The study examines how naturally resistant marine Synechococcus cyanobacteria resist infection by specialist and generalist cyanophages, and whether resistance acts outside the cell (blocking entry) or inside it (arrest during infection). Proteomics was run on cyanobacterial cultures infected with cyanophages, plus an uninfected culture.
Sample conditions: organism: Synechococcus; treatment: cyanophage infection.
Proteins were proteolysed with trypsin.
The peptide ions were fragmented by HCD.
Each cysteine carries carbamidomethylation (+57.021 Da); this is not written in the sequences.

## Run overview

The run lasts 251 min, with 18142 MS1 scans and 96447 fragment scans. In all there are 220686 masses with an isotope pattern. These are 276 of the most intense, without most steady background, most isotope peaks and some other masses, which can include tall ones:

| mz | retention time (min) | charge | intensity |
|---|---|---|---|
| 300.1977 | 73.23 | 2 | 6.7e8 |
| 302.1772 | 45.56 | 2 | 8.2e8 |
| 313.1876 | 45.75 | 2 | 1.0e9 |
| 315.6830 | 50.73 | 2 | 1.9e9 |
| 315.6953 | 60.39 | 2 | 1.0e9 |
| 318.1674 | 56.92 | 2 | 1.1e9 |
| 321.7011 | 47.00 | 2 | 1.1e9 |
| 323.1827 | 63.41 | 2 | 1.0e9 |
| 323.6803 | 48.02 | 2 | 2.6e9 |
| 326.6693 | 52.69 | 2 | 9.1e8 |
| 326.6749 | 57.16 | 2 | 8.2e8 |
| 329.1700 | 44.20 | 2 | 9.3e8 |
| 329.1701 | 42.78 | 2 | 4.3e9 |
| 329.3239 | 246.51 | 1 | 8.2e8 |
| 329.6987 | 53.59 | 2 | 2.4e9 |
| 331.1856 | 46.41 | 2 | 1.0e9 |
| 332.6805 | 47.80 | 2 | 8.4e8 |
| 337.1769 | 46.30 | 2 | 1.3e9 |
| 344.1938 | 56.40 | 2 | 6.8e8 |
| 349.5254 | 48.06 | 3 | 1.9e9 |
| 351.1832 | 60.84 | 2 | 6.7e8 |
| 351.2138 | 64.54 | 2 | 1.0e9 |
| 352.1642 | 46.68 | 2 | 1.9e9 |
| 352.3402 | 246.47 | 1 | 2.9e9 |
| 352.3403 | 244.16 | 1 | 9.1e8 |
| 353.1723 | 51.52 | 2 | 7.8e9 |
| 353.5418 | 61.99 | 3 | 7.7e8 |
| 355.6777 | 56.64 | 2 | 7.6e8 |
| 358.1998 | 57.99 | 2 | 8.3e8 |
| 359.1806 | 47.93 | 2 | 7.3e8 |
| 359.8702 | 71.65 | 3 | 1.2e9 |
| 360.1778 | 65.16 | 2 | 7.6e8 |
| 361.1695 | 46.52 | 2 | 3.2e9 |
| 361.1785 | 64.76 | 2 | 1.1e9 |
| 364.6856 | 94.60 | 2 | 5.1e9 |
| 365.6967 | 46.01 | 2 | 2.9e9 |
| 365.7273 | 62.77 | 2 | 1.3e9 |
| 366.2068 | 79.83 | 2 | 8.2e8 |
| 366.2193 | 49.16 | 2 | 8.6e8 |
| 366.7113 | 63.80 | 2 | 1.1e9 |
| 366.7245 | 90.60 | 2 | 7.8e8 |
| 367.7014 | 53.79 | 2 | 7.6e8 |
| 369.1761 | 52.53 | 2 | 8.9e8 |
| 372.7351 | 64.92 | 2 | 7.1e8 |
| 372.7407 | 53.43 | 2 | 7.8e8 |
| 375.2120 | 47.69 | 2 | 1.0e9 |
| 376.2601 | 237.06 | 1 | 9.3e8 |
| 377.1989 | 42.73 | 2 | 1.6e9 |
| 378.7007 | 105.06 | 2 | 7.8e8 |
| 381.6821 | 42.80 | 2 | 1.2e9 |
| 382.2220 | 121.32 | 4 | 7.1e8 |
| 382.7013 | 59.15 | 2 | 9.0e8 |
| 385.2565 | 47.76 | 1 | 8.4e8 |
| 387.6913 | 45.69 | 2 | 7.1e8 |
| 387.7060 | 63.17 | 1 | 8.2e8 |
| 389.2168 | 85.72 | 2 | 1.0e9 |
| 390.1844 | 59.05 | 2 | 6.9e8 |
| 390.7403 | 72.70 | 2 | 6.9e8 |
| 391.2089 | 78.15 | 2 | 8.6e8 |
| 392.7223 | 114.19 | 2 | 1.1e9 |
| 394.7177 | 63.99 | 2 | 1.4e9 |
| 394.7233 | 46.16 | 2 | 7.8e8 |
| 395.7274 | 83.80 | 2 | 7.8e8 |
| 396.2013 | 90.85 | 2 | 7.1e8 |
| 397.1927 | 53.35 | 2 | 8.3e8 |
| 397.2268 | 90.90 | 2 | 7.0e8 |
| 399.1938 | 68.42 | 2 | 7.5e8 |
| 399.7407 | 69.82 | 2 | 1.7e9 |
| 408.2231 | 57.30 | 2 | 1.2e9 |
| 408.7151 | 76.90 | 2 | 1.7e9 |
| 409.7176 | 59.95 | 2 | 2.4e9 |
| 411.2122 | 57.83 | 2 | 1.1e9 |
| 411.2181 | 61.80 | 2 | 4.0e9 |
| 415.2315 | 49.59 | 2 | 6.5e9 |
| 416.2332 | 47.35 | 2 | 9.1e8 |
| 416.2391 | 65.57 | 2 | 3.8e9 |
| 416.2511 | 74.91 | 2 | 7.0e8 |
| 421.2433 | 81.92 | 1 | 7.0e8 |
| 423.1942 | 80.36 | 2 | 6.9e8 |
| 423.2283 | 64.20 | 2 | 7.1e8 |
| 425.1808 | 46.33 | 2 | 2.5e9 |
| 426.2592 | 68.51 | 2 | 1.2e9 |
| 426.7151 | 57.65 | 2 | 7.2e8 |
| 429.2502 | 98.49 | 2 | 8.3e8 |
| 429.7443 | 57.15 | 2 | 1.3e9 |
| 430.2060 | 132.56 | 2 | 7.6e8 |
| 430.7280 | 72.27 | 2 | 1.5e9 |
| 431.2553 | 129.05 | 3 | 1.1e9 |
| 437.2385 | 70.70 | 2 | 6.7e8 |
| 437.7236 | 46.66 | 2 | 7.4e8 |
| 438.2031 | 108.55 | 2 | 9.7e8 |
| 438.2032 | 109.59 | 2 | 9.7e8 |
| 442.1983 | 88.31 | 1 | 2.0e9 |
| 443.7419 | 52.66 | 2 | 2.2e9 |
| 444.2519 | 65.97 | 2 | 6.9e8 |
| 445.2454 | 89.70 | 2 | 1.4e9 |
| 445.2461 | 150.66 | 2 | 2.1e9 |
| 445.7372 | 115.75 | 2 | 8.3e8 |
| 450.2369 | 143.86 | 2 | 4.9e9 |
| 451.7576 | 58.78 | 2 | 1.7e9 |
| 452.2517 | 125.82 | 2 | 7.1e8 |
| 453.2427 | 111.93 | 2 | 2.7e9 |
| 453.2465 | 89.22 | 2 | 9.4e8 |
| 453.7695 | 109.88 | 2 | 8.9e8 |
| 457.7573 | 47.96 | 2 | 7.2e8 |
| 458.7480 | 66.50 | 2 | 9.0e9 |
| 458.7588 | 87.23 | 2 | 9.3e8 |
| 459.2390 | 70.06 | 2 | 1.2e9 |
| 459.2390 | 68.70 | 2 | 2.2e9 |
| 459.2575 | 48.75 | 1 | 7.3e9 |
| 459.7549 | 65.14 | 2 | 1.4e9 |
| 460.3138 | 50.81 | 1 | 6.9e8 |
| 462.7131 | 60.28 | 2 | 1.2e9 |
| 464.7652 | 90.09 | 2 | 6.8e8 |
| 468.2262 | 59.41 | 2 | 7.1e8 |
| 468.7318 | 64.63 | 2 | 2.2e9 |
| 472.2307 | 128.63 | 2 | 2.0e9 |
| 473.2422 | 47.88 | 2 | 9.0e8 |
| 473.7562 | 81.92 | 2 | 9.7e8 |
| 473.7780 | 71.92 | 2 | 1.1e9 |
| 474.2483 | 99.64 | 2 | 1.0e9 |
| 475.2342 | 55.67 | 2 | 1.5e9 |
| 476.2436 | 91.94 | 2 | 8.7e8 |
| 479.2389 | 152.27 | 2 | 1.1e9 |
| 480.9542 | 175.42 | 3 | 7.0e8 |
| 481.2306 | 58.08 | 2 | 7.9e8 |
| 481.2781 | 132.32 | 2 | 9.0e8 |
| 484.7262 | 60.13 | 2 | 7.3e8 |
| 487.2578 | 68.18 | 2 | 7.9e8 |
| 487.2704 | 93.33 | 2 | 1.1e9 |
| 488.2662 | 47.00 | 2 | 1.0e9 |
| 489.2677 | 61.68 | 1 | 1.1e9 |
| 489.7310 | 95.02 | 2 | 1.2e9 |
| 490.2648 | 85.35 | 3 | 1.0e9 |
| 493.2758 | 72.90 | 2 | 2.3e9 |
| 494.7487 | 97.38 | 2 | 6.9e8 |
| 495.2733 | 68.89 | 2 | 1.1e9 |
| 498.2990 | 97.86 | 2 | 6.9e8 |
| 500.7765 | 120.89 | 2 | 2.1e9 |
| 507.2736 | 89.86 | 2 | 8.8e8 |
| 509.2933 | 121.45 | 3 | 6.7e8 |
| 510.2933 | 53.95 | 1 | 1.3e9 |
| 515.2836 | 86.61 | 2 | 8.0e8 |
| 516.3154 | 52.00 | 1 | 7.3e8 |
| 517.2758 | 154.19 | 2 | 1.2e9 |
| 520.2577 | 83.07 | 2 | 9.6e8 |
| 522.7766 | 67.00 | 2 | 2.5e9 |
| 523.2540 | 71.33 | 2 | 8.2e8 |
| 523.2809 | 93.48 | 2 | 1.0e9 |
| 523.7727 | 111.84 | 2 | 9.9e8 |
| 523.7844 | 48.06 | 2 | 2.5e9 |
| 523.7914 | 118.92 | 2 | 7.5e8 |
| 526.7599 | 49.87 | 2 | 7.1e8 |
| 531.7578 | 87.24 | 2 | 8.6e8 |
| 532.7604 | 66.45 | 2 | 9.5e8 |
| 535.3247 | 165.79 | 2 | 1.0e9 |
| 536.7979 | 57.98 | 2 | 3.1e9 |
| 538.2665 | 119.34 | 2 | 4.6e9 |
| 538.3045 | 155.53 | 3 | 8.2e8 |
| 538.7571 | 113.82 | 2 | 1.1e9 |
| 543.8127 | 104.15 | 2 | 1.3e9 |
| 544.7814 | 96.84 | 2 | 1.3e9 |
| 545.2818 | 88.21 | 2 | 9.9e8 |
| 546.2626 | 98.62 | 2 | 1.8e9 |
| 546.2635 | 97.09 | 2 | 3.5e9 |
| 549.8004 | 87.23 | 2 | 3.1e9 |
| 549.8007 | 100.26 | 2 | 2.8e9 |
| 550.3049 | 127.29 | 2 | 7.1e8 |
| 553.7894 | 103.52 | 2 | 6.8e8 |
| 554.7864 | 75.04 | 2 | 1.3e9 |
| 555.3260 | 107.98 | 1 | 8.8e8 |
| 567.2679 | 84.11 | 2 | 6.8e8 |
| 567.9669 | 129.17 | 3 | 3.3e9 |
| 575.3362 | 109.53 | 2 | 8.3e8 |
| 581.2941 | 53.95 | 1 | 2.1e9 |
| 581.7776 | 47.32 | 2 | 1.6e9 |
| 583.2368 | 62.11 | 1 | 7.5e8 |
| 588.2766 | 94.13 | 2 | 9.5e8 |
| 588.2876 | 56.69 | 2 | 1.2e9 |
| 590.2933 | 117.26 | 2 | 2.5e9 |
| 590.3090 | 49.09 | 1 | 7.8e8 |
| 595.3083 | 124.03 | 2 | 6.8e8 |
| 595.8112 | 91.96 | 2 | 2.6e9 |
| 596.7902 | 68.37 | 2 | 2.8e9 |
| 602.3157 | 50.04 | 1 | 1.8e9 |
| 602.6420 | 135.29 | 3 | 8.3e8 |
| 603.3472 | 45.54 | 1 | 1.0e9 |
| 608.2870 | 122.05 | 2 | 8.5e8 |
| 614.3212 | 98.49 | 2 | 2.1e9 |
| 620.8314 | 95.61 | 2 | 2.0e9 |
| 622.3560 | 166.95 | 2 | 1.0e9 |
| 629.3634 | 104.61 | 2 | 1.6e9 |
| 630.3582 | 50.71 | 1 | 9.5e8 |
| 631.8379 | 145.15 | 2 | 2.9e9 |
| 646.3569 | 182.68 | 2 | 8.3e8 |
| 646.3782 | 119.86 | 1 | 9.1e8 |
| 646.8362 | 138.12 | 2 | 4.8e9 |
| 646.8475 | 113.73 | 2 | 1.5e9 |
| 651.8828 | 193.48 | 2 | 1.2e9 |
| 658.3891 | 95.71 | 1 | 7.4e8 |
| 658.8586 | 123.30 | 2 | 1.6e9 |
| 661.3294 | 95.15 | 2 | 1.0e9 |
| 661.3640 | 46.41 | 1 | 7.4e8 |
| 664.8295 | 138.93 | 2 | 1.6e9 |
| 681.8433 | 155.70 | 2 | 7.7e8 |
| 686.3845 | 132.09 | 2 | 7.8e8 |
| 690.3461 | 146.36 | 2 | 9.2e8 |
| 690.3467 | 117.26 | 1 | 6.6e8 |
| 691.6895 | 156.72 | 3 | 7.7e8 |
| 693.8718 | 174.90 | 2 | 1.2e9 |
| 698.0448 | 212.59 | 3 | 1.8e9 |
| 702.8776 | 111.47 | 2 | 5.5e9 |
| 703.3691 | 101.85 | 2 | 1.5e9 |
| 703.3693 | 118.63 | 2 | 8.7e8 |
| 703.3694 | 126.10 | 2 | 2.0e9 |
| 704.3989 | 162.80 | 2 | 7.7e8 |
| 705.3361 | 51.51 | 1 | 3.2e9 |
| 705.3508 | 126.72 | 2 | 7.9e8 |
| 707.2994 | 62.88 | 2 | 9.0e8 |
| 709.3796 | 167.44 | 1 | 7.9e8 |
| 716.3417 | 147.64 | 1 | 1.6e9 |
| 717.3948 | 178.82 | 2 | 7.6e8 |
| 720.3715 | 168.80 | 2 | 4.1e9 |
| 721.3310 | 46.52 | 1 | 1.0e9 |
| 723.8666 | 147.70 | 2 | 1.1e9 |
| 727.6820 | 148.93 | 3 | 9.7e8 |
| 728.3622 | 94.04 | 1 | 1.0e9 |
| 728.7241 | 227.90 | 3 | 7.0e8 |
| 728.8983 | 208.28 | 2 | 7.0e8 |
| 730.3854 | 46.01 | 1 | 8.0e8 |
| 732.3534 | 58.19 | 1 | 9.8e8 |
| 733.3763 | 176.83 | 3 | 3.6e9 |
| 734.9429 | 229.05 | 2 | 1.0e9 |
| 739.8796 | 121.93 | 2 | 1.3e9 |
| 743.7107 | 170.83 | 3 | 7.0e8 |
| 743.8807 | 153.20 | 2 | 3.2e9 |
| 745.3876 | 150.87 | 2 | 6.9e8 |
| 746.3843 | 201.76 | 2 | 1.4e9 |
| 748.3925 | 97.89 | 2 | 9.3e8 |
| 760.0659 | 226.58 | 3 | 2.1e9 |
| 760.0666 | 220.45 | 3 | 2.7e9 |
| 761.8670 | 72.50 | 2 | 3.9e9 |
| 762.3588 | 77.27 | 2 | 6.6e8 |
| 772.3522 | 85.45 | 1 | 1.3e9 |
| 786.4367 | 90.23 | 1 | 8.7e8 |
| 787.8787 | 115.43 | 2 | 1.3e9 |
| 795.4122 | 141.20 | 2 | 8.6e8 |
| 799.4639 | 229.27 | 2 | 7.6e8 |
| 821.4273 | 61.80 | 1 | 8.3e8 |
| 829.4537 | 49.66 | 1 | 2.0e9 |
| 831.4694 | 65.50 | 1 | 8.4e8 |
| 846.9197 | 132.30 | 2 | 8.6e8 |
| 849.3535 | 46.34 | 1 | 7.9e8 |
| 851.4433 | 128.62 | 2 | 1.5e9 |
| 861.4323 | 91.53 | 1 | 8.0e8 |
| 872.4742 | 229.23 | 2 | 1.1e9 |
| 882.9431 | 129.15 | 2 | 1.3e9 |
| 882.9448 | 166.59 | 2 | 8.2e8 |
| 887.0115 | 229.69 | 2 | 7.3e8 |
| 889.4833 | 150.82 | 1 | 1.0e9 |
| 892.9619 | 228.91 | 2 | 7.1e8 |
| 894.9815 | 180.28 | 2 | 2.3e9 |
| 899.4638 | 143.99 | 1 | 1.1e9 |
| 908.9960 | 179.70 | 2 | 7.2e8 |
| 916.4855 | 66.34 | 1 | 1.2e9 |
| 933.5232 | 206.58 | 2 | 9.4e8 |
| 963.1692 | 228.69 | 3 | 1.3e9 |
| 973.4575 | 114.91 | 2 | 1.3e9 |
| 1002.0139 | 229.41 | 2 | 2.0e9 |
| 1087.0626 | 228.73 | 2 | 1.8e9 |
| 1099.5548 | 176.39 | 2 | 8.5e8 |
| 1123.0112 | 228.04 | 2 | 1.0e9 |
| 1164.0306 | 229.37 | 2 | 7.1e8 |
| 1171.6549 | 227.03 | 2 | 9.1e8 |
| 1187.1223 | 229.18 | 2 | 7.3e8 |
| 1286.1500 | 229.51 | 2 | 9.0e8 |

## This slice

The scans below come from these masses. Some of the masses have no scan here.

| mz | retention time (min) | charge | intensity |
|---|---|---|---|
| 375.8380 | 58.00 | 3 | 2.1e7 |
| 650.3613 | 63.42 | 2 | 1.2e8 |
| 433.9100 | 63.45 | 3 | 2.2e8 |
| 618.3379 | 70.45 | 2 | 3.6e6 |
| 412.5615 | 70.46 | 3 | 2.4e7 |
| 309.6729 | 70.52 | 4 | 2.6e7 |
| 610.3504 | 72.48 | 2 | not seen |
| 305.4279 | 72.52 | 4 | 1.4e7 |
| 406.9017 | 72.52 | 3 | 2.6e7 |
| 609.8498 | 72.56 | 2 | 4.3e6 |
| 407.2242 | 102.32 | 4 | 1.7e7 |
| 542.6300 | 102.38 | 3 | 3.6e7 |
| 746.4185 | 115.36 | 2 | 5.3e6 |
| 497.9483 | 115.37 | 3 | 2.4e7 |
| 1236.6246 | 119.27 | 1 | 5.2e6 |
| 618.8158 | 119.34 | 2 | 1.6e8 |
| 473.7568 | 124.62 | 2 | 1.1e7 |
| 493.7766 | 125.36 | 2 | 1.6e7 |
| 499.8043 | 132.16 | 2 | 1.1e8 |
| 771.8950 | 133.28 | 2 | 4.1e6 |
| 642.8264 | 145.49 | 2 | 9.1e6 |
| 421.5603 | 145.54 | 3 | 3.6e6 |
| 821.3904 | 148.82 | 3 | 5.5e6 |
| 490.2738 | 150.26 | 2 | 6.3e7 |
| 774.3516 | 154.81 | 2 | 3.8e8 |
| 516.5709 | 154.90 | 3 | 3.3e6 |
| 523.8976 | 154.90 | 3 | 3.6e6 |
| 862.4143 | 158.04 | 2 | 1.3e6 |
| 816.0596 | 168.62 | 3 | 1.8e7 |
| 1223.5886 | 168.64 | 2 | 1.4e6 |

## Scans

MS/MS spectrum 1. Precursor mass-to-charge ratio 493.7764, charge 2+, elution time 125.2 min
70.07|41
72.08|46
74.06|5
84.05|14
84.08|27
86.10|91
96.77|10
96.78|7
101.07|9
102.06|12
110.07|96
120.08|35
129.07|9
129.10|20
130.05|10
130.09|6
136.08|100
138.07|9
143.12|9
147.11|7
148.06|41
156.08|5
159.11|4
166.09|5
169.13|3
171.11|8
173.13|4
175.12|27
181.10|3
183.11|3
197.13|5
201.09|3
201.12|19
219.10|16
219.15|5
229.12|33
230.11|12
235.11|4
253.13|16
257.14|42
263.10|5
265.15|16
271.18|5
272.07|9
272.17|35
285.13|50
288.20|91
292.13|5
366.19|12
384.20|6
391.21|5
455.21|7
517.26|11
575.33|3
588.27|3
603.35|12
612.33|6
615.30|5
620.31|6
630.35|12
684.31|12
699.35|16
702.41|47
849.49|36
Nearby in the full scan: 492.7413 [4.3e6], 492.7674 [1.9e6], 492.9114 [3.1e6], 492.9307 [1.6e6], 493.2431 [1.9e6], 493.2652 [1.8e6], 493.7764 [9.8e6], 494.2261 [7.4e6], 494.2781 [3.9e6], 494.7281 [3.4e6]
Call: HFVSLEVR - good, 90%
Identified fragments: 175.12 = y1 | 603.35 = y5 | 702.41 = y6 | 849.49 = y7 | 285.13 = b2 | 384.20 = b3 | 366.19 = b3-H2O | 257.14 = a2 | 173.13 = SL-CO internal | 183.11 = SL-H2O internal | 201.12 = SL internal | 229.12 = EV internal | 72.08 = Imm-V | 84.05 = Imm-E-H2O | 86.10 = Imm-L/I | 102.06 = Imm-E | 110.07 = Imm-H | 120.08 = Imm-F

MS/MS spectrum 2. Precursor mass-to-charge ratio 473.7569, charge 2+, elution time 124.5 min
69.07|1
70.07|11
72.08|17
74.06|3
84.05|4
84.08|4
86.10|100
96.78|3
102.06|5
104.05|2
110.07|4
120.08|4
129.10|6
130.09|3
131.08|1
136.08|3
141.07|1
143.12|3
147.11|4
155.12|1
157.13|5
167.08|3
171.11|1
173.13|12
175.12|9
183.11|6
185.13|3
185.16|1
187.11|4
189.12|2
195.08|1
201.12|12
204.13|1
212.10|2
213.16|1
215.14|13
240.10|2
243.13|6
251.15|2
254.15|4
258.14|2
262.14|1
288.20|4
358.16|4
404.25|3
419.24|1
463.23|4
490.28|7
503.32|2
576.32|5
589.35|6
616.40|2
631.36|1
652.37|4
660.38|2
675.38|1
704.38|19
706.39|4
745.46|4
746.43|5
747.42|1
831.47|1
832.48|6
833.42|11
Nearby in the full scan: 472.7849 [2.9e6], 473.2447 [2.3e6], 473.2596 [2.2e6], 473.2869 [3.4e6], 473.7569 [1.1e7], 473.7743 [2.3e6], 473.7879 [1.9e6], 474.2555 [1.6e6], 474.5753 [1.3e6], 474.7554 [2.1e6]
Call: IEDVAMLR - firm, 99%
Identified fragments: 175.12 = y1 | 288.20 = y2 | 419.24 = y3 | 490.28 = y4 | 589.35 = y5 | 704.38 = y6 | 833.42 = y7 | 243.13 = b2 | 358.16 = b3 | 215.14 = a2 | 143.12 = VA-CO internal | 171.11 = VA internal | 72.08 = Imm-V | 84.05 = Imm-E-H2O | 86.10 = Imm-L/I | 102.06 = Imm-E | 104.05 = Imm-M

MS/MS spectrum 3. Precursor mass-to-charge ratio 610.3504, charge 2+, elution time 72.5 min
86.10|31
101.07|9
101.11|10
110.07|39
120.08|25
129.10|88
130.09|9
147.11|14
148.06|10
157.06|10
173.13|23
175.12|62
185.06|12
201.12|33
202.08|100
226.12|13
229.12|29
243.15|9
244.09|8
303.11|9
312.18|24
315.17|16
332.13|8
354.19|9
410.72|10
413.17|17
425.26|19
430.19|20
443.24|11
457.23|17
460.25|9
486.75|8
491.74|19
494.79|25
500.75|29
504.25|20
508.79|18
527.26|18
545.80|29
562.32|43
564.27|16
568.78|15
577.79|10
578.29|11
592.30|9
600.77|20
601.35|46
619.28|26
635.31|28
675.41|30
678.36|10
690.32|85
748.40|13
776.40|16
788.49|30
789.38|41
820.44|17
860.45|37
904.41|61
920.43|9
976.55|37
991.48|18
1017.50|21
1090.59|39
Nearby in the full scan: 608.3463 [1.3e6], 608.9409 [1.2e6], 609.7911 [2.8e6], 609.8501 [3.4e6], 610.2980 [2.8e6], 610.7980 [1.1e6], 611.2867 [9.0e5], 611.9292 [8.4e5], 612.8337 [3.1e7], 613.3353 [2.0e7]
Call: KNGMLLHIHR at M+1 - firm, 99%
Identified fragments: 175.12 = y1 | 312.18 = y2 | 425.26 = y3 | 562.32 = y4 | 788.49 = y6 | 976.55 = y8 | 1090.59 = y9 | 545.80 = y9^2 | 243.15 = b2 | 226.12 = b2-NH3 | 527.26 = b5-NH3 | 101.11 = a1 | 303.11 = NGM internal | 86.10 = Imm-L/I | 110.07 = Imm-H

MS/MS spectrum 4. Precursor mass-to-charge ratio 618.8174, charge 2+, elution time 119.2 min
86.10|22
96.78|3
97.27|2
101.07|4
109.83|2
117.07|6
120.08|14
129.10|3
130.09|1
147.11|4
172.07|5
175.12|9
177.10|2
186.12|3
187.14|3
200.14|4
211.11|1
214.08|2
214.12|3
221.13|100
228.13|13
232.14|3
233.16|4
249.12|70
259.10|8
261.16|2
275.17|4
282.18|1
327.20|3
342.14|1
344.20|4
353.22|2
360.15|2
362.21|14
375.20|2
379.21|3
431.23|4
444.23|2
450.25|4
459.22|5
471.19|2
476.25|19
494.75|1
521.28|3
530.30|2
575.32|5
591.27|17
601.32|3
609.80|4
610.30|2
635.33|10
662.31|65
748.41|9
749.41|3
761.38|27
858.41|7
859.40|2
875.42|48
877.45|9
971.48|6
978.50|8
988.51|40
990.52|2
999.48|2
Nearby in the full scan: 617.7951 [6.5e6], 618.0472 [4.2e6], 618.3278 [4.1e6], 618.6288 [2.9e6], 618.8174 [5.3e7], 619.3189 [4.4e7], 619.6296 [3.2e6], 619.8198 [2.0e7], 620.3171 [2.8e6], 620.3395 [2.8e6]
Call: TFLNVADNSGAK - firm, 99%
Identified fragments: 147.11 = y1 | 275.17 = y3 | 591.27 = y6 | 662.31 = y7 | 988.51 = y10 | 494.75 = y10^2 | 249.12 = b2 | 362.21 = b3 | 476.25 = b4 | 575.32 = b5 | 761.38 = b7 | 875.42 = b8 | 129.10 = y1-H2O | 130.09 = y1-NH3 | 200.14 = y2-H2O | 971.48 = y10-NH3 | 344.20 = b3-H2O | 459.22 = b4-NH3 | 858.41 = b8-NH3 | 221.13 = a2 | 609.80 = prec-H2O^2 | 610.30 = prec-NH3^2 | 186.12 = NV-CO internal | 214.12 = NV internal | 228.13 = LN internal | 233.16 = FL-CO internal | 259.10 = NSG internal | 261.16 = FL internal | 327.20 = LNV internal | 375.20 = FLN internal | 86.10 = Imm-L/I | 120.08 = Imm-F

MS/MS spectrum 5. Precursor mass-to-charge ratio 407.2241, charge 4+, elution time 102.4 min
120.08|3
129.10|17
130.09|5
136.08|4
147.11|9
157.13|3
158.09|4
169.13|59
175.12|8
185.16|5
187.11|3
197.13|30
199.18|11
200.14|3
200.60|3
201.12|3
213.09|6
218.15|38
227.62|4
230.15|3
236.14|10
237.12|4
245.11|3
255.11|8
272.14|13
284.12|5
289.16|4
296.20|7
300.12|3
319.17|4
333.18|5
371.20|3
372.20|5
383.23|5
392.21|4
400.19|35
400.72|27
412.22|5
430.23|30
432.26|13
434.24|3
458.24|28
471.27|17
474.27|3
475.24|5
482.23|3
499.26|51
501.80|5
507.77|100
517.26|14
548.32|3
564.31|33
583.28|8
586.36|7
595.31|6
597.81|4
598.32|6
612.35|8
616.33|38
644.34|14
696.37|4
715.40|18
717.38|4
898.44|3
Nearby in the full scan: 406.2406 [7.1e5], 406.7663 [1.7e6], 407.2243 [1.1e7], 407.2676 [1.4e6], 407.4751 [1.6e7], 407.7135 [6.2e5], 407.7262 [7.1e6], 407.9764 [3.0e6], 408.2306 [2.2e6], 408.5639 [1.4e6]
Call: DRQVLVDRPDLSGR - firm, 99%
Identified fragments: 175.12 = y1 | 319.17 = y3 | 432.26 = y4 | 644.34 = y6 | 400.72 = y7^2 | 458.24 = y8^2 | 507.77 = y9^2 | 564.31 = y10^2 | 272.14 = b2 | 400.19 = b3 | 200.60 = b3^2 | 499.26 = b4 | 612.35 = b5 | 597.81 = b10^2 | 158.09 = y1-NH3 | 392.21 = y7-NH3^2 | 898.44 = y8-NH3 | 255.11 = b2-NH3 | 482.23 = b4-NH3 | 717.38 = b13-H2O^2 | 372.20 = a3 | 471.27 = a4 | 201.12 = LS internal | 213.09 = PD internal | 371.20 = VDR internal

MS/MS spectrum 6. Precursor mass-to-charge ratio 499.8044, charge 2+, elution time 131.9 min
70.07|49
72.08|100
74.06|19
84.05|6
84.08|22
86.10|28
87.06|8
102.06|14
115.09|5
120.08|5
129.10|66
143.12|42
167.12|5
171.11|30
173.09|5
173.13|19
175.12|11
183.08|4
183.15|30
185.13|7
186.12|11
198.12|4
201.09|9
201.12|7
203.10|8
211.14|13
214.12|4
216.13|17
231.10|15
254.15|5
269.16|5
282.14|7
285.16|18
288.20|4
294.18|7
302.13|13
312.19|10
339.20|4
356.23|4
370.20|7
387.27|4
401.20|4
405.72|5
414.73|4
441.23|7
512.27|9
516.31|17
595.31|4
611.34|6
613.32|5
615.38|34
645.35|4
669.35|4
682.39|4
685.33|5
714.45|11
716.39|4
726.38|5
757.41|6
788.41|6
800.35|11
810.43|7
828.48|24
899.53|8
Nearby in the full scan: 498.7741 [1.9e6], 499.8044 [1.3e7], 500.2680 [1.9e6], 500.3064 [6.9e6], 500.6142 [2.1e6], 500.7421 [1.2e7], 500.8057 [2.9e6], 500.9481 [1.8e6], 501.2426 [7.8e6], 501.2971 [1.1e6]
Call: VANVVEVLR - firm, 99%
Identified fragments: 175.12 = y1 | 288.20 = y2 | 387.27 = y3 | 516.31 = y4 | 615.38 = y5 | 714.45 = y6 | 899.53 = y8 | 171.11 = b2 | 285.16 = b3 | 595.31 = b6-NH3 | 143.12 = a2 | 72.08 = Imm-V | 84.05 = Imm-E-H2O | 86.10 = Imm-L/I | 87.06 = Imm-N | 102.06 = Imm-E

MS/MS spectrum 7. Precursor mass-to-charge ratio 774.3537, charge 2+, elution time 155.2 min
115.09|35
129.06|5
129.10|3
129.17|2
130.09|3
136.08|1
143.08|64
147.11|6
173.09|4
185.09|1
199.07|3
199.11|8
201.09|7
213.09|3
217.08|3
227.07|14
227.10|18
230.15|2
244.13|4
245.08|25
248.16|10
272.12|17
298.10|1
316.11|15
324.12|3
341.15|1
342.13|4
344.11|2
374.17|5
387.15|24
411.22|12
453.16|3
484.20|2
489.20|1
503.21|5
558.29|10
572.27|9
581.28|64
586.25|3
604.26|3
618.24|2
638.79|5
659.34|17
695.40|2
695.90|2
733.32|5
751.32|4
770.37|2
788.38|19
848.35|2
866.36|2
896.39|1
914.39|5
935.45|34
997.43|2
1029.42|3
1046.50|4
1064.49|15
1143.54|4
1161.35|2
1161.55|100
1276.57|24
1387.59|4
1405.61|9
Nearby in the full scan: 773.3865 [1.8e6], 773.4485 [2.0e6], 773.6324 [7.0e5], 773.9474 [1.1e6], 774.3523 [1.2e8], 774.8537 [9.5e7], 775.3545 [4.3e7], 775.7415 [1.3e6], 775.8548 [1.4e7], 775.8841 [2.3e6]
Call: AAEDPEFETFYTK - firm, 99%
Identified fragments: 147.11 = y1 | 248.16 = y2 | 411.22 = y3 | 558.29 = y4 | 659.34 = y5 | 788.38 = y6 | 935.45 = y7 | 1064.49 = y8 | 1161.55 = y9 | 581.28 = y9^2 | 1276.57 = y10 | 638.79 = y10^2 | 1405.61 = y11 | 143.08 = b2 | 272.12 = b3 | 387.15 = b4 | 484.20 = b5 | 129.10 = y1-H2O | 130.09 = y1-NH3 | 230.15 = y2-H2O | 770.37 = y6-H2O | 1143.54 = y9-H2O | 572.27 = y9-H2O^2 | 115.09 = a2 | 244.13 = a3 | 173.09 = AE-CO internal | 185.09 = DP-CO internal | 199.11 = PE-CO internal | 201.09 = AE internal | 213.09 = DP internal | 217.08 = ED-CO internal | 227.07 = ED-H2O internal | 227.10 = PE internal | 245.08 = ED internal | 298.10 = AED-H2O internal | 316.11 = AED internal | 324.12 = EDP-H2O internal | 342.13 = EDP internal | 374.17 = PEF internal | 489.20 = DPEF internal | 503.21 = PEFE internal | 604.26 = PEFET internal | 136.08 = Imm-Y

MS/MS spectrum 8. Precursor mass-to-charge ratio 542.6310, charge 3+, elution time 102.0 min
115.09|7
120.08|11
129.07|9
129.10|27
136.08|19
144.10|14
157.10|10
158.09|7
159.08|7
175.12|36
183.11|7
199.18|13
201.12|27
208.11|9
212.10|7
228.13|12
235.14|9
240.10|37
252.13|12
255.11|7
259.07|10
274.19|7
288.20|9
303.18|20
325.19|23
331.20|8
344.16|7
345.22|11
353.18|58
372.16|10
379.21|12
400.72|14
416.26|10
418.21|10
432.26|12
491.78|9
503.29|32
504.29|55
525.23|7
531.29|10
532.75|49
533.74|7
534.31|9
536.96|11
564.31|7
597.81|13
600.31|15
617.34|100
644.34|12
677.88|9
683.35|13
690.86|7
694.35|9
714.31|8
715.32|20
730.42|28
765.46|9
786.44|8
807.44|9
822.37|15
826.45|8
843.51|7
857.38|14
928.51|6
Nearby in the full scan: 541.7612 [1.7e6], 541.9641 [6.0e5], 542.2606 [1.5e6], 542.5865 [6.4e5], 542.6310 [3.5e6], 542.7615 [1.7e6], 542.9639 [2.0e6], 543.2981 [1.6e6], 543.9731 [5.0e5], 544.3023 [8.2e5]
Same neutral mass as scan 5, at another charge and at about the same time. Recurring here: that scan's b10^2, y1, y4, y6, y7^2 and y10^2.
Call: DRQVLVDRPDLSGR - good, 85%
Identified fragments: 175.12 = y1 | 432.26 = y4 | 644.34 = y6 | 400.72 = y7^2 | 564.31 = y10^2 | 677.88 = y12^2 | 504.29 = y13^3 | 826.45 = b7 | 491.78 = b8^2 | 597.81 = b10^2 | 158.09 = y1-NH3 | 255.11 = b2-NH3 | 536.96 = prec-NH3^3

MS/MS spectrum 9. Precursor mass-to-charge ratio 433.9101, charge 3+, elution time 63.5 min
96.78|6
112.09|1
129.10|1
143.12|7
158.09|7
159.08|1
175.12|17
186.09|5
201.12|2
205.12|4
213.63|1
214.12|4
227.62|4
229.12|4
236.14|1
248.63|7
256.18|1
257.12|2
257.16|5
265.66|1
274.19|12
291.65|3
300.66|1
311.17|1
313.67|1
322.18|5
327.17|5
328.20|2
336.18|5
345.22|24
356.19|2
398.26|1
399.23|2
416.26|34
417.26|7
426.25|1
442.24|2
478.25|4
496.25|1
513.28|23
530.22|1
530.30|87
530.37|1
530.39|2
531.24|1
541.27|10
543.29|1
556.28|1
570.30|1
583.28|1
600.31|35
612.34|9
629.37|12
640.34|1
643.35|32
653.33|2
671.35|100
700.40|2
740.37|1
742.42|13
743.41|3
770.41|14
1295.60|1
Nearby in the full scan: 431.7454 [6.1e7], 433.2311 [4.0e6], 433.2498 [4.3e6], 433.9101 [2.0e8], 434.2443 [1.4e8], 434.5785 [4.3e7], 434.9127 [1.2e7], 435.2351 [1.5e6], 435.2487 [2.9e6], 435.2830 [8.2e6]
Call: VRGETGAVNAAVR - firm, 99%
Identified fragments: 175.12 = y1 | 274.19 = y2 | 345.22 = y3 | 416.26 = y4 | 530.30 = y5 | 265.66 = y5^2 | 629.37 = y6 | 700.40 = y7 | 256.18 = b2 | 442.24 = b4 | 543.29 = b5 | 600.31 = b6 | 300.66 = b6^2 | 671.35 = b7 | 336.18 = b7^2 | 770.41 = b8 | 478.25 = b10^2 | 158.09 = y1-NH3 | 257.16 = y2-NH3 | 328.20 = y3-NH3 | 399.23 = y4-NH3 | 513.28 = y5-NH3 | 612.34 = y6-NH3 | 291.65 = b6-H2O^2 | 653.33 = b7-H2O | 327.17 = b7-H2O^2 | 643.35 = a7 | 742.42 = a8 | 159.08 = TG internal | 186.09 = NA internal | 214.12 = VN internal | 257.12 = NAA internal | 356.19 = AVNA internal | 112.09 = Imm-R-NH3

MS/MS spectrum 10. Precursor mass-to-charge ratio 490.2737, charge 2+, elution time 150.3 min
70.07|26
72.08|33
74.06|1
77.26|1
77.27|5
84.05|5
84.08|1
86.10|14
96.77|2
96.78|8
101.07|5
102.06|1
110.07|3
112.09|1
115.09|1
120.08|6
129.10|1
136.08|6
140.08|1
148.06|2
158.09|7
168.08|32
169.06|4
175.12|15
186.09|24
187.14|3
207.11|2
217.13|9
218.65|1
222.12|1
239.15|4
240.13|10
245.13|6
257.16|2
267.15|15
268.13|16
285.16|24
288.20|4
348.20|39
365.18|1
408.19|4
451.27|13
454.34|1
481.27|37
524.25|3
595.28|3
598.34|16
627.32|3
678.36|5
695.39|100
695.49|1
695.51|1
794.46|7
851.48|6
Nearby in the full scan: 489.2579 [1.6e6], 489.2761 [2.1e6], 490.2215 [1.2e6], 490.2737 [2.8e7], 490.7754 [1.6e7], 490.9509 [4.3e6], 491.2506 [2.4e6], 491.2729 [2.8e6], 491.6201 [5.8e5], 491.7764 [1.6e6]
Call: QGVPFYIR - tentative, 50% / QGVPFYLR - tentative, 50%
Identified fragments for the leading candidate: 175.12 = y1 | 288.20 = y2 | 451.27 = y3 | 598.34 = y4 | 695.39 = y5 | 348.20 = y5^2 | 794.46 = y6 | 851.48 = y7 | 186.09 = b2 | 285.16 = b3 | 678.36 = y5-NH3 | 168.08 = b2-H2O | 169.06 = b2-NH3 | 267.15 = b3-H2O | 268.13 = b3-NH3 | 365.18 = b4-NH3 | 101.07 = a1 | 158.09 = a2 | 257.16 = a3 | 481.27 = prec-H2O^2 | 217.13 = PF-CO internal | 245.13 = PF internal | 408.19 = PFY internal | 70.07 = Imm-P | 72.08 = Imm-V | 84.05 = Imm-Q-NH3 | 86.10 = Imm-L/I | 112.09 = Imm-R-NH3 | 120.08 = Imm-F | 136.08 = Imm-Y

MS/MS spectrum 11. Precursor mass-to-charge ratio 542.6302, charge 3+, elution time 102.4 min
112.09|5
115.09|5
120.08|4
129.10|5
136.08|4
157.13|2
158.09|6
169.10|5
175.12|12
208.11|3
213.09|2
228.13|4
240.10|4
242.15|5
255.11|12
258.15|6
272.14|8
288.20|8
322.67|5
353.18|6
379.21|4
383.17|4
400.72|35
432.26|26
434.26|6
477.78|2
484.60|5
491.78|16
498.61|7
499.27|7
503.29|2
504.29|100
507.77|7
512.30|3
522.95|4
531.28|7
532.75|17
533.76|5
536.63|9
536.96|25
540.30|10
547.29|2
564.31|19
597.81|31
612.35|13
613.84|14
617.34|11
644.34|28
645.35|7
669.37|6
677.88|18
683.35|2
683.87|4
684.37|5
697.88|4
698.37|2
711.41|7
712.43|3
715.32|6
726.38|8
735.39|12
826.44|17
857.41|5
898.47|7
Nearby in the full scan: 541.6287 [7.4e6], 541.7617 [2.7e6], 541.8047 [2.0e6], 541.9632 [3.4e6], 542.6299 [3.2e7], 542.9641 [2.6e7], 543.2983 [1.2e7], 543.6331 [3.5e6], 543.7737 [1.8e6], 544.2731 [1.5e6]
The same neutral mass as scan 5, at another charge and at about the same time. The peaks in common include that scan's b5, b10^2, y1, y4, y6, y7^2, y9^2 and y10^2.
Call: DRQVLVDRPDLSGR - firm, 99%
Identified fragments: 175.12 = y1 | 432.26 = y4 | 547.29 = y5 | 644.34 = y6 | 322.67 = y6^2 | 400.72 = y7^2 | 507.77 = y9^2 | 564.31 = y10^2 | 613.84 = y11^2 | 677.88 = y12^2 | 504.29 = y13^3 | 272.14 = b2 | 499.27 = b4 | 612.35 = b5 | 711.41 = b6 | 826.44 = b7 | 491.78 = b8^2 | 540.30 = b9^2 | 597.81 = b10^2 | 697.88 = b12^2 | 726.38 = b13^2 | 158.09 = y1-NH3 | 669.37 = y12-NH3^2 | 255.11 = b2-NH3 | 383.17 = b3-NH3 | 645.35 = b11-H2O^2 | 536.63 = prec-H2O^3 | 536.96 = prec-NH3^3 | 213.09 = PD internal | 228.13 = QV internal | 258.15 = LSG internal | 112.09 = Imm-R-NH3

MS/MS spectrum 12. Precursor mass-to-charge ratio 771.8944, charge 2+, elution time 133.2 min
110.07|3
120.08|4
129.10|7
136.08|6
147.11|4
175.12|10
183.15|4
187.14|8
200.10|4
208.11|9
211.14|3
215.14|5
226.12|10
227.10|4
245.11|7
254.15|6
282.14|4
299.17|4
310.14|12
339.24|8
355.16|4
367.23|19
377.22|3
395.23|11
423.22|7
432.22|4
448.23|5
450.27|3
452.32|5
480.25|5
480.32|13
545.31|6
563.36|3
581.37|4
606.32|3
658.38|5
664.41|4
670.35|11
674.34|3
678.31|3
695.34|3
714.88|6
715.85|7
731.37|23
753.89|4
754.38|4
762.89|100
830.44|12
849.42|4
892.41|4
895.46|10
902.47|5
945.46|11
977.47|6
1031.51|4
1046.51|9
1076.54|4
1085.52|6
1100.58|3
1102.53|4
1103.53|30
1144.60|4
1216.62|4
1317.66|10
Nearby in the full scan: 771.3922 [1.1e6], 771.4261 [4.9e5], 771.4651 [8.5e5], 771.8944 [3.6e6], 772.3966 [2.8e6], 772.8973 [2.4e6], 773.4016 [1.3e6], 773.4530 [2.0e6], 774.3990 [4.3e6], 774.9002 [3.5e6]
Call: QPTLGTDVGELQER - firm, 99%
Identified fragments: 175.12 = y1 | 432.22 = y3 | 545.31 = y4 | 674.34 = y5 | 731.37 = y6 | 830.44 = y7 | 945.46 = y8 | 1046.51 = y9 | 1103.53 = y10 | 1216.62 = y11 | 1317.66 = y12 | 226.12 = b2 | 1085.52 = y10-H2O | 208.11 = b2-H2O | 310.14 = b3-NH3 | 423.22 = b4-NH3 | 480.25 = b5-NH3 | 695.34 = b7-H2O | 299.17 = a3 | 762.89 = prec-H2O^2 | 187.14 = TL-CO internal | 215.14 = TL internal

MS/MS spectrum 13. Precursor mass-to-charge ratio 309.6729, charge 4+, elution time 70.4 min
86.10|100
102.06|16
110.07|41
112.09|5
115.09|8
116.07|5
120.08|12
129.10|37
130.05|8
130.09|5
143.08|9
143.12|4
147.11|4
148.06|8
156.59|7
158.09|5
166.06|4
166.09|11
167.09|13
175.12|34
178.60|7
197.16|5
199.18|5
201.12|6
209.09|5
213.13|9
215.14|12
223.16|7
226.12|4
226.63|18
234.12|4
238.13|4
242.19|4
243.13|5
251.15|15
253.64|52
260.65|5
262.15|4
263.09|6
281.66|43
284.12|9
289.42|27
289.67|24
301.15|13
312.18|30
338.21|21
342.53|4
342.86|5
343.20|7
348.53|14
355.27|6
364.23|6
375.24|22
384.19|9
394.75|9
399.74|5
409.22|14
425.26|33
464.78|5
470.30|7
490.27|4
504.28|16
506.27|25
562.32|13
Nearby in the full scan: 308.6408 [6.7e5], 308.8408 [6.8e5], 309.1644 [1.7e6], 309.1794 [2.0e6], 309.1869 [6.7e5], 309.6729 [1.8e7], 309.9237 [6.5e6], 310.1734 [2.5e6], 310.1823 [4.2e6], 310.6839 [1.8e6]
Call: KN[+0.9840]GM[+15.9949]LLHIHR - good, 90%
Identified fragments: 175.12 = y1 | 312.18 = y2 | 156.59 = y2^2 | 425.26 = y3 | 213.13 = y3^2 | 562.32 = y4 | 281.66 = y4^2 | 338.21 = y5^2 | 394.75 = y6^2 | 301.15 = b3 | 158.09 = y1-NH3 | 226.12 = b2-H2O | 284.12 = b3-NH3 | 384.19 = b4-CH4SO | 223.16 = LH-CO internal | 251.15 = LH internal | 364.23 = LLH internal | 86.10 = Imm-L/I | 110.07 = Imm-H | 112.09 = Imm-R-NH3

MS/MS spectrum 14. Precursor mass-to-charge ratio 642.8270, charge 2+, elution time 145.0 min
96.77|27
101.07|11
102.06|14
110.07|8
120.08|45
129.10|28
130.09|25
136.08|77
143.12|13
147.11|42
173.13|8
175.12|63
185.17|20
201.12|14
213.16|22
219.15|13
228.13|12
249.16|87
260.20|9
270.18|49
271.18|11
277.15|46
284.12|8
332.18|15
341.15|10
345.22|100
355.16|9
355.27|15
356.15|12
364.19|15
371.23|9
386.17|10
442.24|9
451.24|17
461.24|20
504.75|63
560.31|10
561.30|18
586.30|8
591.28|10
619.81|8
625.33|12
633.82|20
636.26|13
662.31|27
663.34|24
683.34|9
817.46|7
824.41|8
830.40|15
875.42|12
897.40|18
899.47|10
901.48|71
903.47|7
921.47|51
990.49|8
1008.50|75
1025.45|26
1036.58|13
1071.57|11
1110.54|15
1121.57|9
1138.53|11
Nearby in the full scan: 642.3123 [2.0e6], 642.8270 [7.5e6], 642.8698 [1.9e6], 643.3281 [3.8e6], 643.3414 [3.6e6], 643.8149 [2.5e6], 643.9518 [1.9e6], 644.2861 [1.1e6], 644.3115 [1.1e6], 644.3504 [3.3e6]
Call: YLSPGELDQIK with a sodium ion in place of a proton (+21.982 Da); the site is not settled - good, 90%
Identified fragments: 147.11 = y1 | 260.20 = y2 | 824.41 = y7 | 921.47 = y8 | 1008.50 = y9 | 504.75 = y9^2 | 1121.57 = y10 | 561.30 = y10^2 | 277.15 = b2 | 364.19 = b3 | 461.24 = b4 | 897.40 = b8 | 1025.45 = b9 | 1138.53 = b10 | 129.10 = y1-H2O | 130.09 = y1-NH3 | 371.23 = y3-NH3 | 990.49 = y9-H2O | 249.16 = a2 | 633.82 = prec-H2O^2 | 173.13 = LS-CO internal | 201.12 = LS internal | 101.07 = Imm-Q | 136.08 = Imm-Y

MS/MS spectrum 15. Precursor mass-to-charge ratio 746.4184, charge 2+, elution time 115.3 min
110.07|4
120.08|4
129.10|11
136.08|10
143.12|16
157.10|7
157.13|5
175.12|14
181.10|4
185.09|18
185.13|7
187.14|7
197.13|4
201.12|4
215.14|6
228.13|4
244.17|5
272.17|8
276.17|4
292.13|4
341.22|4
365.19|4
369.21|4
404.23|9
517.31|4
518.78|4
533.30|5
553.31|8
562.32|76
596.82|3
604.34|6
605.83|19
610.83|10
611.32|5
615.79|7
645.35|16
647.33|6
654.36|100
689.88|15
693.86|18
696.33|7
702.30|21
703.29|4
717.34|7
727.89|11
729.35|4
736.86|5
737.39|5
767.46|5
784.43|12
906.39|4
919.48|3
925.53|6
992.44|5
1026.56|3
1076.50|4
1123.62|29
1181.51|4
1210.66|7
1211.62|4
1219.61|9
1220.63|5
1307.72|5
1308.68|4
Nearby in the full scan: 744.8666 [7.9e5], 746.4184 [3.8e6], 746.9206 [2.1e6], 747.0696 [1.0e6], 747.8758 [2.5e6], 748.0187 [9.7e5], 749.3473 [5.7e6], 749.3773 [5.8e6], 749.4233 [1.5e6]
Call: LAPSPTGTLHIGTAR - firm, 99%
Identified fragments: 175.12 = y1 | 404.23 = y4 | 517.31 = y5 | 654.36 = y6 | 767.46 = y7 | 925.53 = y9 | 1026.56 = y10 | 1123.62 = y11 | 562.32 = y11^2 | 1210.66 = y12 | 605.83 = y12^2 | 1307.72 = y13 | 689.88 = y14^2 | 185.13 = b2 | 369.21 = b4 | 553.31 = y11-H2O^2 | 596.82 = y12-H2O^2 | 645.35 = y13-H2O^2 | 157.13 = a2 | 341.22 = a4 | 157.10 = PS-CO internal | 185.09 = PS internal | 187.14 = TL-CO internal | 197.13 = TL-H2O internal | 215.14 = TL internal | 110.07 = Imm-H

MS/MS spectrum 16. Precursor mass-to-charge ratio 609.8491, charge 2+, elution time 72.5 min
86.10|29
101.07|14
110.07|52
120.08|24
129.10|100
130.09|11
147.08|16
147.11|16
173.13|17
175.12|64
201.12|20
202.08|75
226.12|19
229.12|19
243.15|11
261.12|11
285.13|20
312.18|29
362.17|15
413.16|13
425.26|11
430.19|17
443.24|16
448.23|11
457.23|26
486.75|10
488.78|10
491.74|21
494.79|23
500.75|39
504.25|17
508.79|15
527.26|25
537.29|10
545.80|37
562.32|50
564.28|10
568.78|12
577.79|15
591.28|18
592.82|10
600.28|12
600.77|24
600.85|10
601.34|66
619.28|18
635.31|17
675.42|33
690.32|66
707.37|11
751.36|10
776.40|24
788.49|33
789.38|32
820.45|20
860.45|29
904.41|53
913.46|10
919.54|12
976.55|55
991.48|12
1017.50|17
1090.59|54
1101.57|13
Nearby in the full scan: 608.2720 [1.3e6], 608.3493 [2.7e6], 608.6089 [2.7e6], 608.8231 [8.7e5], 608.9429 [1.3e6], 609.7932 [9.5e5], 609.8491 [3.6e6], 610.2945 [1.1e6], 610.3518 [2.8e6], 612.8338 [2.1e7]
Against scan 13, the neutral mass is about 16.98 Da lighter. Shared peaks include scan 13's y1, y2, y3 and y4.
Call: KNGMLLHIHR - firm, 99%
Identified fragments: 175.12 = y1 | 312.18 = y2 | 425.26 = y3 | 562.32 = y4 | 675.42 = y5 | 788.49 = y6 | 919.54 = y7 | 976.55 = y8 | 488.78 = y8^2 | 1090.59 = y9 | 545.80 = y9^2 | 243.15 = b2 | 537.29 = y9-NH3^2 | 226.12 = b2-NH3 | 527.26 = b5-NH3 | 600.85 = prec-H2O^2 | 601.34 = prec-NH3^2 | 86.10 = Imm-L/I | 110.07 = Imm-H

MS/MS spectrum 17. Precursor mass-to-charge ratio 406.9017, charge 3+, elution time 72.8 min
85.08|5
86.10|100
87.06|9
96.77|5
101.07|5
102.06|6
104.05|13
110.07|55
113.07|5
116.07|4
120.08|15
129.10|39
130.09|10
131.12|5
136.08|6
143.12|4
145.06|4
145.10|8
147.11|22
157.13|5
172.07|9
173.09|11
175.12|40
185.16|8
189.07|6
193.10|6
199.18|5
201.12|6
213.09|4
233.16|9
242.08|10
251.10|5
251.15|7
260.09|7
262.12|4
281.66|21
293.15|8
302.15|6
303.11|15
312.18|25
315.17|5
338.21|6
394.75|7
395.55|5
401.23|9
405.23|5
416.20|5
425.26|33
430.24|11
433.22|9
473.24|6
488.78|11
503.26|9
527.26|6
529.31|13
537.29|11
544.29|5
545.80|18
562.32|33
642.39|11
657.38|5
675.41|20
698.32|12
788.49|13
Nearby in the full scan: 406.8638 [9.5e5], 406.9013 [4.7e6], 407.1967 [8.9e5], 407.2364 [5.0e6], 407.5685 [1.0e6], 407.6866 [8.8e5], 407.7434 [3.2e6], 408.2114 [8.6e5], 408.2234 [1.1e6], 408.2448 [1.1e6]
The same neutral mass as scan 16, in a different charge state and at about the same time. The peaks in common include scan 16's y1, y2, y3, y4, y5, y6, y8^2 and y9^2.
Call: KNGMLLHIHR - firm, 99%
Identified fragments: 175.12 = y1 | 312.18 = y2 | 425.26 = y3 | 562.32 = y4 | 281.66 = y4^2 | 675.41 = y5 | 338.21 = y5^2 | 788.49 = y6 | 394.75 = y6^2 | 488.78 = y8^2 | 545.80 = y9^2 | 544.29 = b5 | 657.38 = b6 | 537.29 = y9-NH3^2 | 113.07 = b2-H2O^2 | 527.26 = b5-NH3 | 401.23 = prec-NH3^3 | 172.07 = NG internal | 189.07 = GM internal | 251.15 = LH internal | 302.15 = GML internal | 303.11 = NGM internal | 416.20 = NGML internal | 86.10 = Imm-L/I | 87.06 = Imm-N | 104.05 = Imm-M | 110.07 = Imm-H

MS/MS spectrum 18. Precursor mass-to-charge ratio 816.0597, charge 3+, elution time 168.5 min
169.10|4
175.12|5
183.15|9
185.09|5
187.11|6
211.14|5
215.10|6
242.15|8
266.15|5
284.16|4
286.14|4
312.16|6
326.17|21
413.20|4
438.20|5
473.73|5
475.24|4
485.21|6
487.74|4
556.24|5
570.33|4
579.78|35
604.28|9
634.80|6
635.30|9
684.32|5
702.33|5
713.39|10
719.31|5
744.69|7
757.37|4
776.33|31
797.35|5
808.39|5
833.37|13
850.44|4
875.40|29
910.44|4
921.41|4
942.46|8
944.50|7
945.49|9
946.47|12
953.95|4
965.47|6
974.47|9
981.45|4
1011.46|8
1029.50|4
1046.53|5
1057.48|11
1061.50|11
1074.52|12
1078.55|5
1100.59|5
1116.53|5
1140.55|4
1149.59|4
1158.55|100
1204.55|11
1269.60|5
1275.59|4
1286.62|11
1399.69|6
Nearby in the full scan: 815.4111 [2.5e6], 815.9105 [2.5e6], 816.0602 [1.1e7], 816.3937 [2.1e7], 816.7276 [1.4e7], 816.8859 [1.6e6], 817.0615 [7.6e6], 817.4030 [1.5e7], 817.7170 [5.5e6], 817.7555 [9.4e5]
Call: VDPLDSTSTMLQPSVVGDEHYR - firm, 99%
Identified fragments: 175.12 = y1 | 475.24 = y3 | 604.28 = y4 | 719.31 = y5 | 776.33 = y6 | 875.40 = y7 | 438.20 = y7^2 | 974.47 = y8 | 487.74 = y8^2 | 1061.50 = y9 | 1158.55 = y10 | 579.78 = y10^2 | 1286.62 = y11 | 1399.69 = y12 | 910.44 = y16^2 | 953.95 = y17^2 | 1011.46 = y18^2 | 1116.53 = y20^2 | 744.69 = y20^3 | 215.10 = b2 | 312.16 = b3 | 1140.55 = y10-H2O | 1269.60 = y11-NH3 | 634.80 = y11-H2O^2 | 635.30 = y11-NH3^2 | 187.11 = a2 | 284.16 = a3 | 183.15 = PL-CO internal | 185.09 = PS internal | 211.14 = PL internal | 242.15 = LQ internal | 326.17 = DPL internal | 413.20 = PLDS internal

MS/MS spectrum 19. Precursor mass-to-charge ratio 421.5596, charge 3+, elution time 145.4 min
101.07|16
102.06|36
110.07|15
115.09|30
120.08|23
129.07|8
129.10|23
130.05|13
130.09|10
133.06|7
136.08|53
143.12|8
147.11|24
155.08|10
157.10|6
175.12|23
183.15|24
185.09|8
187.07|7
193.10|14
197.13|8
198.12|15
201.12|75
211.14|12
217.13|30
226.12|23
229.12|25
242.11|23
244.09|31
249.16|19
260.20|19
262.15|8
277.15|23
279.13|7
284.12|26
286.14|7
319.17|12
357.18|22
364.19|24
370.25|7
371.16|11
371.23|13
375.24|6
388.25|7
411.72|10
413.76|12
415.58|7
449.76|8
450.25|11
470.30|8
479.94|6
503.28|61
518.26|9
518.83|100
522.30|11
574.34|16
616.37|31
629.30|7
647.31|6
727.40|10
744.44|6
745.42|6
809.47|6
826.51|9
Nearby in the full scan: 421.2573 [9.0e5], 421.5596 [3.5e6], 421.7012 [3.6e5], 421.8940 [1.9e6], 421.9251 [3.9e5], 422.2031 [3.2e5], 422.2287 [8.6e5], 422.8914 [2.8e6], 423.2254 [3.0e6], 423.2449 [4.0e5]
Relative to scan 14, this peptide measures about 21.98 Da lighter. Shared peaks include scan 14's b2, b3, y1 and y2.
Call: YLSPGELDQIK - firm, 99%
Identified fragments: 147.11 = y1 | 260.20 = y2 | 388.25 = y3 | 503.28 = y4 | 616.37 = y5 | 450.25 = y8^2 | 277.15 = b2 | 364.19 = b3 | 518.26 = b5 | 647.31 = b6 | 129.10 = y1-H2O | 130.09 = y1-NH3 | 370.25 = y3-H2O | 371.23 = y3-NH3 | 727.40 = y6-H2O | 629.30 = b6-H2O | 249.16 = a2 | 242.11 = SPG internal | 284.12 = PGE internal | 357.18 = LDQ internal | 371.16 = SPGE internal | 101.07 = Imm-Q | 102.06 = Imm-E | 136.08 = Imm-Y

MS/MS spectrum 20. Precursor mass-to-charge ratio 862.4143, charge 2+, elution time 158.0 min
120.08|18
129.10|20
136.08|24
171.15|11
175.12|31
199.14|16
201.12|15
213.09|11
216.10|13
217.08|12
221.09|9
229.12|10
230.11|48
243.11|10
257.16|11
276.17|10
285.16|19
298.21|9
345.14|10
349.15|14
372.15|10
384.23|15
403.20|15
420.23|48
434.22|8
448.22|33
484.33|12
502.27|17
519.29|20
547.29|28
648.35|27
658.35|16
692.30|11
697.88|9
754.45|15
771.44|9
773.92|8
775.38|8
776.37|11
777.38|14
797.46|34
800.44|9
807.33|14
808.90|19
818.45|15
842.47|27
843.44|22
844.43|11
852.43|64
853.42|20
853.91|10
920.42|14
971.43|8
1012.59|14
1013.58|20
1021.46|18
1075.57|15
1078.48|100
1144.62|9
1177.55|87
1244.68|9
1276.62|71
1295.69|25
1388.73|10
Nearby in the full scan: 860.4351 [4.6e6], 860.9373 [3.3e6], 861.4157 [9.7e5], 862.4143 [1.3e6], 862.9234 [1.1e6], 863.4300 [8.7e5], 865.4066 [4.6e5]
Call: not identified

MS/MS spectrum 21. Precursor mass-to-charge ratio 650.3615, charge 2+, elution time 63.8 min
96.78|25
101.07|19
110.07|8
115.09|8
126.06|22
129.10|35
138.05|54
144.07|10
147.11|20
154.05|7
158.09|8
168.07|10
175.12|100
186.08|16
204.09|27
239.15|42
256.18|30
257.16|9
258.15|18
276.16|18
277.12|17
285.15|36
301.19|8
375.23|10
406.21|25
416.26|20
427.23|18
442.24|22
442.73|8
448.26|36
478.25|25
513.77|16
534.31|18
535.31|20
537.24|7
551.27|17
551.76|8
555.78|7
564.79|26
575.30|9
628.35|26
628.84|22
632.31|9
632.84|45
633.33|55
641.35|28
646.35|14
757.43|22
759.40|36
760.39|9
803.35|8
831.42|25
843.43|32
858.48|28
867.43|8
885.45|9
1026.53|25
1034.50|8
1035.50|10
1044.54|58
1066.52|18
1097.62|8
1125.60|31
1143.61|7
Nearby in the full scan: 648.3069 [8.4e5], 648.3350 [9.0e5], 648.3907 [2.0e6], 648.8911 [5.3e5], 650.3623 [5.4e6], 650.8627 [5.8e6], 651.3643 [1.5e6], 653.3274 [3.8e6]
The same neutral mass as scan 9, in a different charge state and at about the same time. The peaks in common include that scan's b2, b4, b10^2, y1 and y4.
Call: VRGETGAVNAAVR - firm, 99%
Identified fragments: 175.12 = y1 | 416.26 = y4 | 757.43 = y8 | 858.48 = y9 | 1044.54 = y11 | 256.18 = b2 | 442.24 = b4 | 442.73 = b9^2 | 478.25 = b10^2 | 1026.53 = b11 | 513.77 = b11^2 | 1125.60 = b12 | 158.09 = y1-NH3 | 257.16 = y2-NH3 | 239.15 = b2-NH3 | 867.43 = b9-NH3 | 641.35 = prec-H2O^2 | 285.15 = AVN internal

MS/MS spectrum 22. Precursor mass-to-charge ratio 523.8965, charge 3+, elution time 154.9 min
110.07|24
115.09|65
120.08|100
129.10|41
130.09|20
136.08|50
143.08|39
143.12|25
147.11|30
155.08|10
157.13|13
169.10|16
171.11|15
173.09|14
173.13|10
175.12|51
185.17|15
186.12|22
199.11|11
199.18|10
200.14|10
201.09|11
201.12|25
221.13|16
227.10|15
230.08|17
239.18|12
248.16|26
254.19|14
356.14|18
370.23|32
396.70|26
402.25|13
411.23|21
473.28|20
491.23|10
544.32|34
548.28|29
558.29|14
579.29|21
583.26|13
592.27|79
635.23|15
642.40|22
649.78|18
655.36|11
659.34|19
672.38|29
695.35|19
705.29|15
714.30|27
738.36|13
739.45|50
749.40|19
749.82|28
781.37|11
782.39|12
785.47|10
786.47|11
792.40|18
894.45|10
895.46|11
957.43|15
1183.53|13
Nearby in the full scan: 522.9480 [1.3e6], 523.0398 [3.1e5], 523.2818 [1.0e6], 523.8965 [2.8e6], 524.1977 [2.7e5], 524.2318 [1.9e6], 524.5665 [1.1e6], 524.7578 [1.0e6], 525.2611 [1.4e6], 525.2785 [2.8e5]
Against scan 7, this peptide measures about 21.97 Da heavier. Recurring here: that scan's b2, y1, y2, y3, y4 and y5. Shifted by that mass, divided by the ion's charge: that scan's y7 to 957.43, y9 to 1183.53, y9^2 to 592.27, y10^2 to 649.78.
Call: AAEDPEFETFYTK + a sodium ion in place of a proton (+21.982 Da) (site open) - good, 90%
Identified fragments: 147.11 = y1 | 248.16 = y2 | 411.23 = y3 | 558.29 = y4 | 659.34 = y5 | 957.43 = y7 | 1183.53 = y9 | 592.27 = y9^2 | 649.78 = y10^2 | 714.30 = y11^2 | 749.82 = y12^2 | 143.08 = b2 | 129.10 = y1-H2O | 130.09 = y1-NH3 | 583.26 = y9-H2O^2 | 705.29 = y11-H2O^2 | 115.09 = a2 | 173.09 = AE-CO internal | 199.11 = PE-CO internal | 201.09 = AE internal | 227.10 = PE internal | 120.08 = Imm-F | 136.08 = Imm-Y

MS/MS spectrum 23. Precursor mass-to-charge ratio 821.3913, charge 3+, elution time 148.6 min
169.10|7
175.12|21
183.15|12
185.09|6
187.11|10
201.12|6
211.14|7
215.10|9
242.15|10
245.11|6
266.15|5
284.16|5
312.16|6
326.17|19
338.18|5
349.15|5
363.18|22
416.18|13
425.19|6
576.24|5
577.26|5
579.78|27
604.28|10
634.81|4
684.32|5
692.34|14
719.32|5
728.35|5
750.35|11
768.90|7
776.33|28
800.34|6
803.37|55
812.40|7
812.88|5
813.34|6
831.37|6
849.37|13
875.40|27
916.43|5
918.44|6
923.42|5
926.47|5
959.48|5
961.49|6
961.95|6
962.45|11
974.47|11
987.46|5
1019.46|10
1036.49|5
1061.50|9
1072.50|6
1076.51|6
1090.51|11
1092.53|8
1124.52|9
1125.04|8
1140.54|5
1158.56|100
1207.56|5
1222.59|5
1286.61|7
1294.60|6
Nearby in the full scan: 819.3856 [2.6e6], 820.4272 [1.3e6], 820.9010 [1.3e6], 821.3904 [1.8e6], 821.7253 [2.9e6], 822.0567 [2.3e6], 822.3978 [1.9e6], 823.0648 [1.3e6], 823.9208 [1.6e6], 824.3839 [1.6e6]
Compared with scan 18, this peptide measures about 15.99 Da heavier. Shared peaks include that scan's y5, y6, y7, y8, y9, y10, y10^2 and y11. Moved by the same mass, divided by the ion's charge: scan 18's y16^2 to 918.44, y17^2 to 961.95, y18^2 to 1019.46, y20^2 to 1124.52.
Call: VDPLDSTSTM[+15.9949]LQPSVVGDEHYR - firm, 99%
Identified fragments: 175.12 = y1 | 338.18 = y2 | 604.28 = y4 | 719.32 = y5 | 776.33 = y6 | 875.40 = y7 | 974.47 = y8 | 1061.50 = y9 | 1158.56 = y10 | 579.78 = y10^2 | 1286.61 = y11 | 918.44 = y16^2 | 961.95 = y17^2 | 1019.46 = y18^2 | 1124.52 = y20^2 | 215.10 = b2 | 312.16 = b3 | 728.35 = b7 | 916.43 = b9 | 1140.54 = y10-H2O | 634.81 = y11-H2O^2 | 987.46 = y18-CH4SO^2 | 1092.53 = y20-CH4SO^2 | 187.11 = a2 | 284.16 = a3 | 183.15 = PL-CO internal | 185.09 = PS internal | 211.14 = PL internal | 242.15 = LQ internal | 326.17 = DPL internal | 962.45 = y17^2 iso1

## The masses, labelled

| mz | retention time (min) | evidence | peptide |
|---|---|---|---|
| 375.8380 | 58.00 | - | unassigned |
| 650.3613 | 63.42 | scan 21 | VRGETGAVNAAVR |
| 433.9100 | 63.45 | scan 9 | VRGETGAVNAAVR |
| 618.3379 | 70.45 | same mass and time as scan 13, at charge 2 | KN[+0.9840]GM[+15.9949]LLHIHR |
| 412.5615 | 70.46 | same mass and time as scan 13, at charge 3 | KN[+0.9840]GM[+15.9949]LLHIHR |
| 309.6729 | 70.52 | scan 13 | KN[+0.9840]GM[+15.9949]LLHIHR |
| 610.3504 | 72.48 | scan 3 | KNGMLLHIHR at M+1 |
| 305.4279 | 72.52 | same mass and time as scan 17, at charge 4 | KNGMLLHIHR |
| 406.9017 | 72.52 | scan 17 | KNGMLLHIHR |
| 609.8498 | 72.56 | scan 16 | KNGMLLHIHR |
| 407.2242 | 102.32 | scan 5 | DRQVLVDRPDLSGR |
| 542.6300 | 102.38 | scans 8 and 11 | DRQVLVDRPDLSGR |
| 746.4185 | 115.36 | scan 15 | LAPSPTGTLHIGTAR |
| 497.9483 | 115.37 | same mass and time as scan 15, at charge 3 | LAPSPTGTLHIGTAR |
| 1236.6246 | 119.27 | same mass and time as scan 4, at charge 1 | TFLNVADNSGAK |
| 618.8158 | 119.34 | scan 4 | TFLNVADNSGAK |
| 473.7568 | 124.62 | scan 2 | IEDVAMLR |
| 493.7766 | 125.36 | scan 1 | HFVSLEVR |
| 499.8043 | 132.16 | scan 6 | VANVVEVLR |
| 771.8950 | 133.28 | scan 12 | QPTLGTDVGELQER |
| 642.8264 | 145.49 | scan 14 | YLSPGELDQIK plus a sodium ion in place of a proton (+21.982 Da), site not determined |
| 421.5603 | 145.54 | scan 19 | YLSPGELDQIK |
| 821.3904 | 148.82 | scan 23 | VDPLDSTSTM[+15.9949]LQPSVVGDEHYR |
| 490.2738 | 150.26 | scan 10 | QGVPFYIR (I or L uncertain) |
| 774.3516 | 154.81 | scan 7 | AAEDPEFETFYTK |
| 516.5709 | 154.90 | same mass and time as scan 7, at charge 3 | AAEDPEFETFYTK |
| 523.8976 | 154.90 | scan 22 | AAEDPEFETFYTK with a sodium ion in place of a proton (+21.982 Da); the site is not settled |
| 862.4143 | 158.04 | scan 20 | unassigned |
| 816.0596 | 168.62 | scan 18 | VDPLDSTSTMLQPSVVGDEHYR |
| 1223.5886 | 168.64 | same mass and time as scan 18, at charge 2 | VDPLDSTSTMLQPSVVGDEHYR |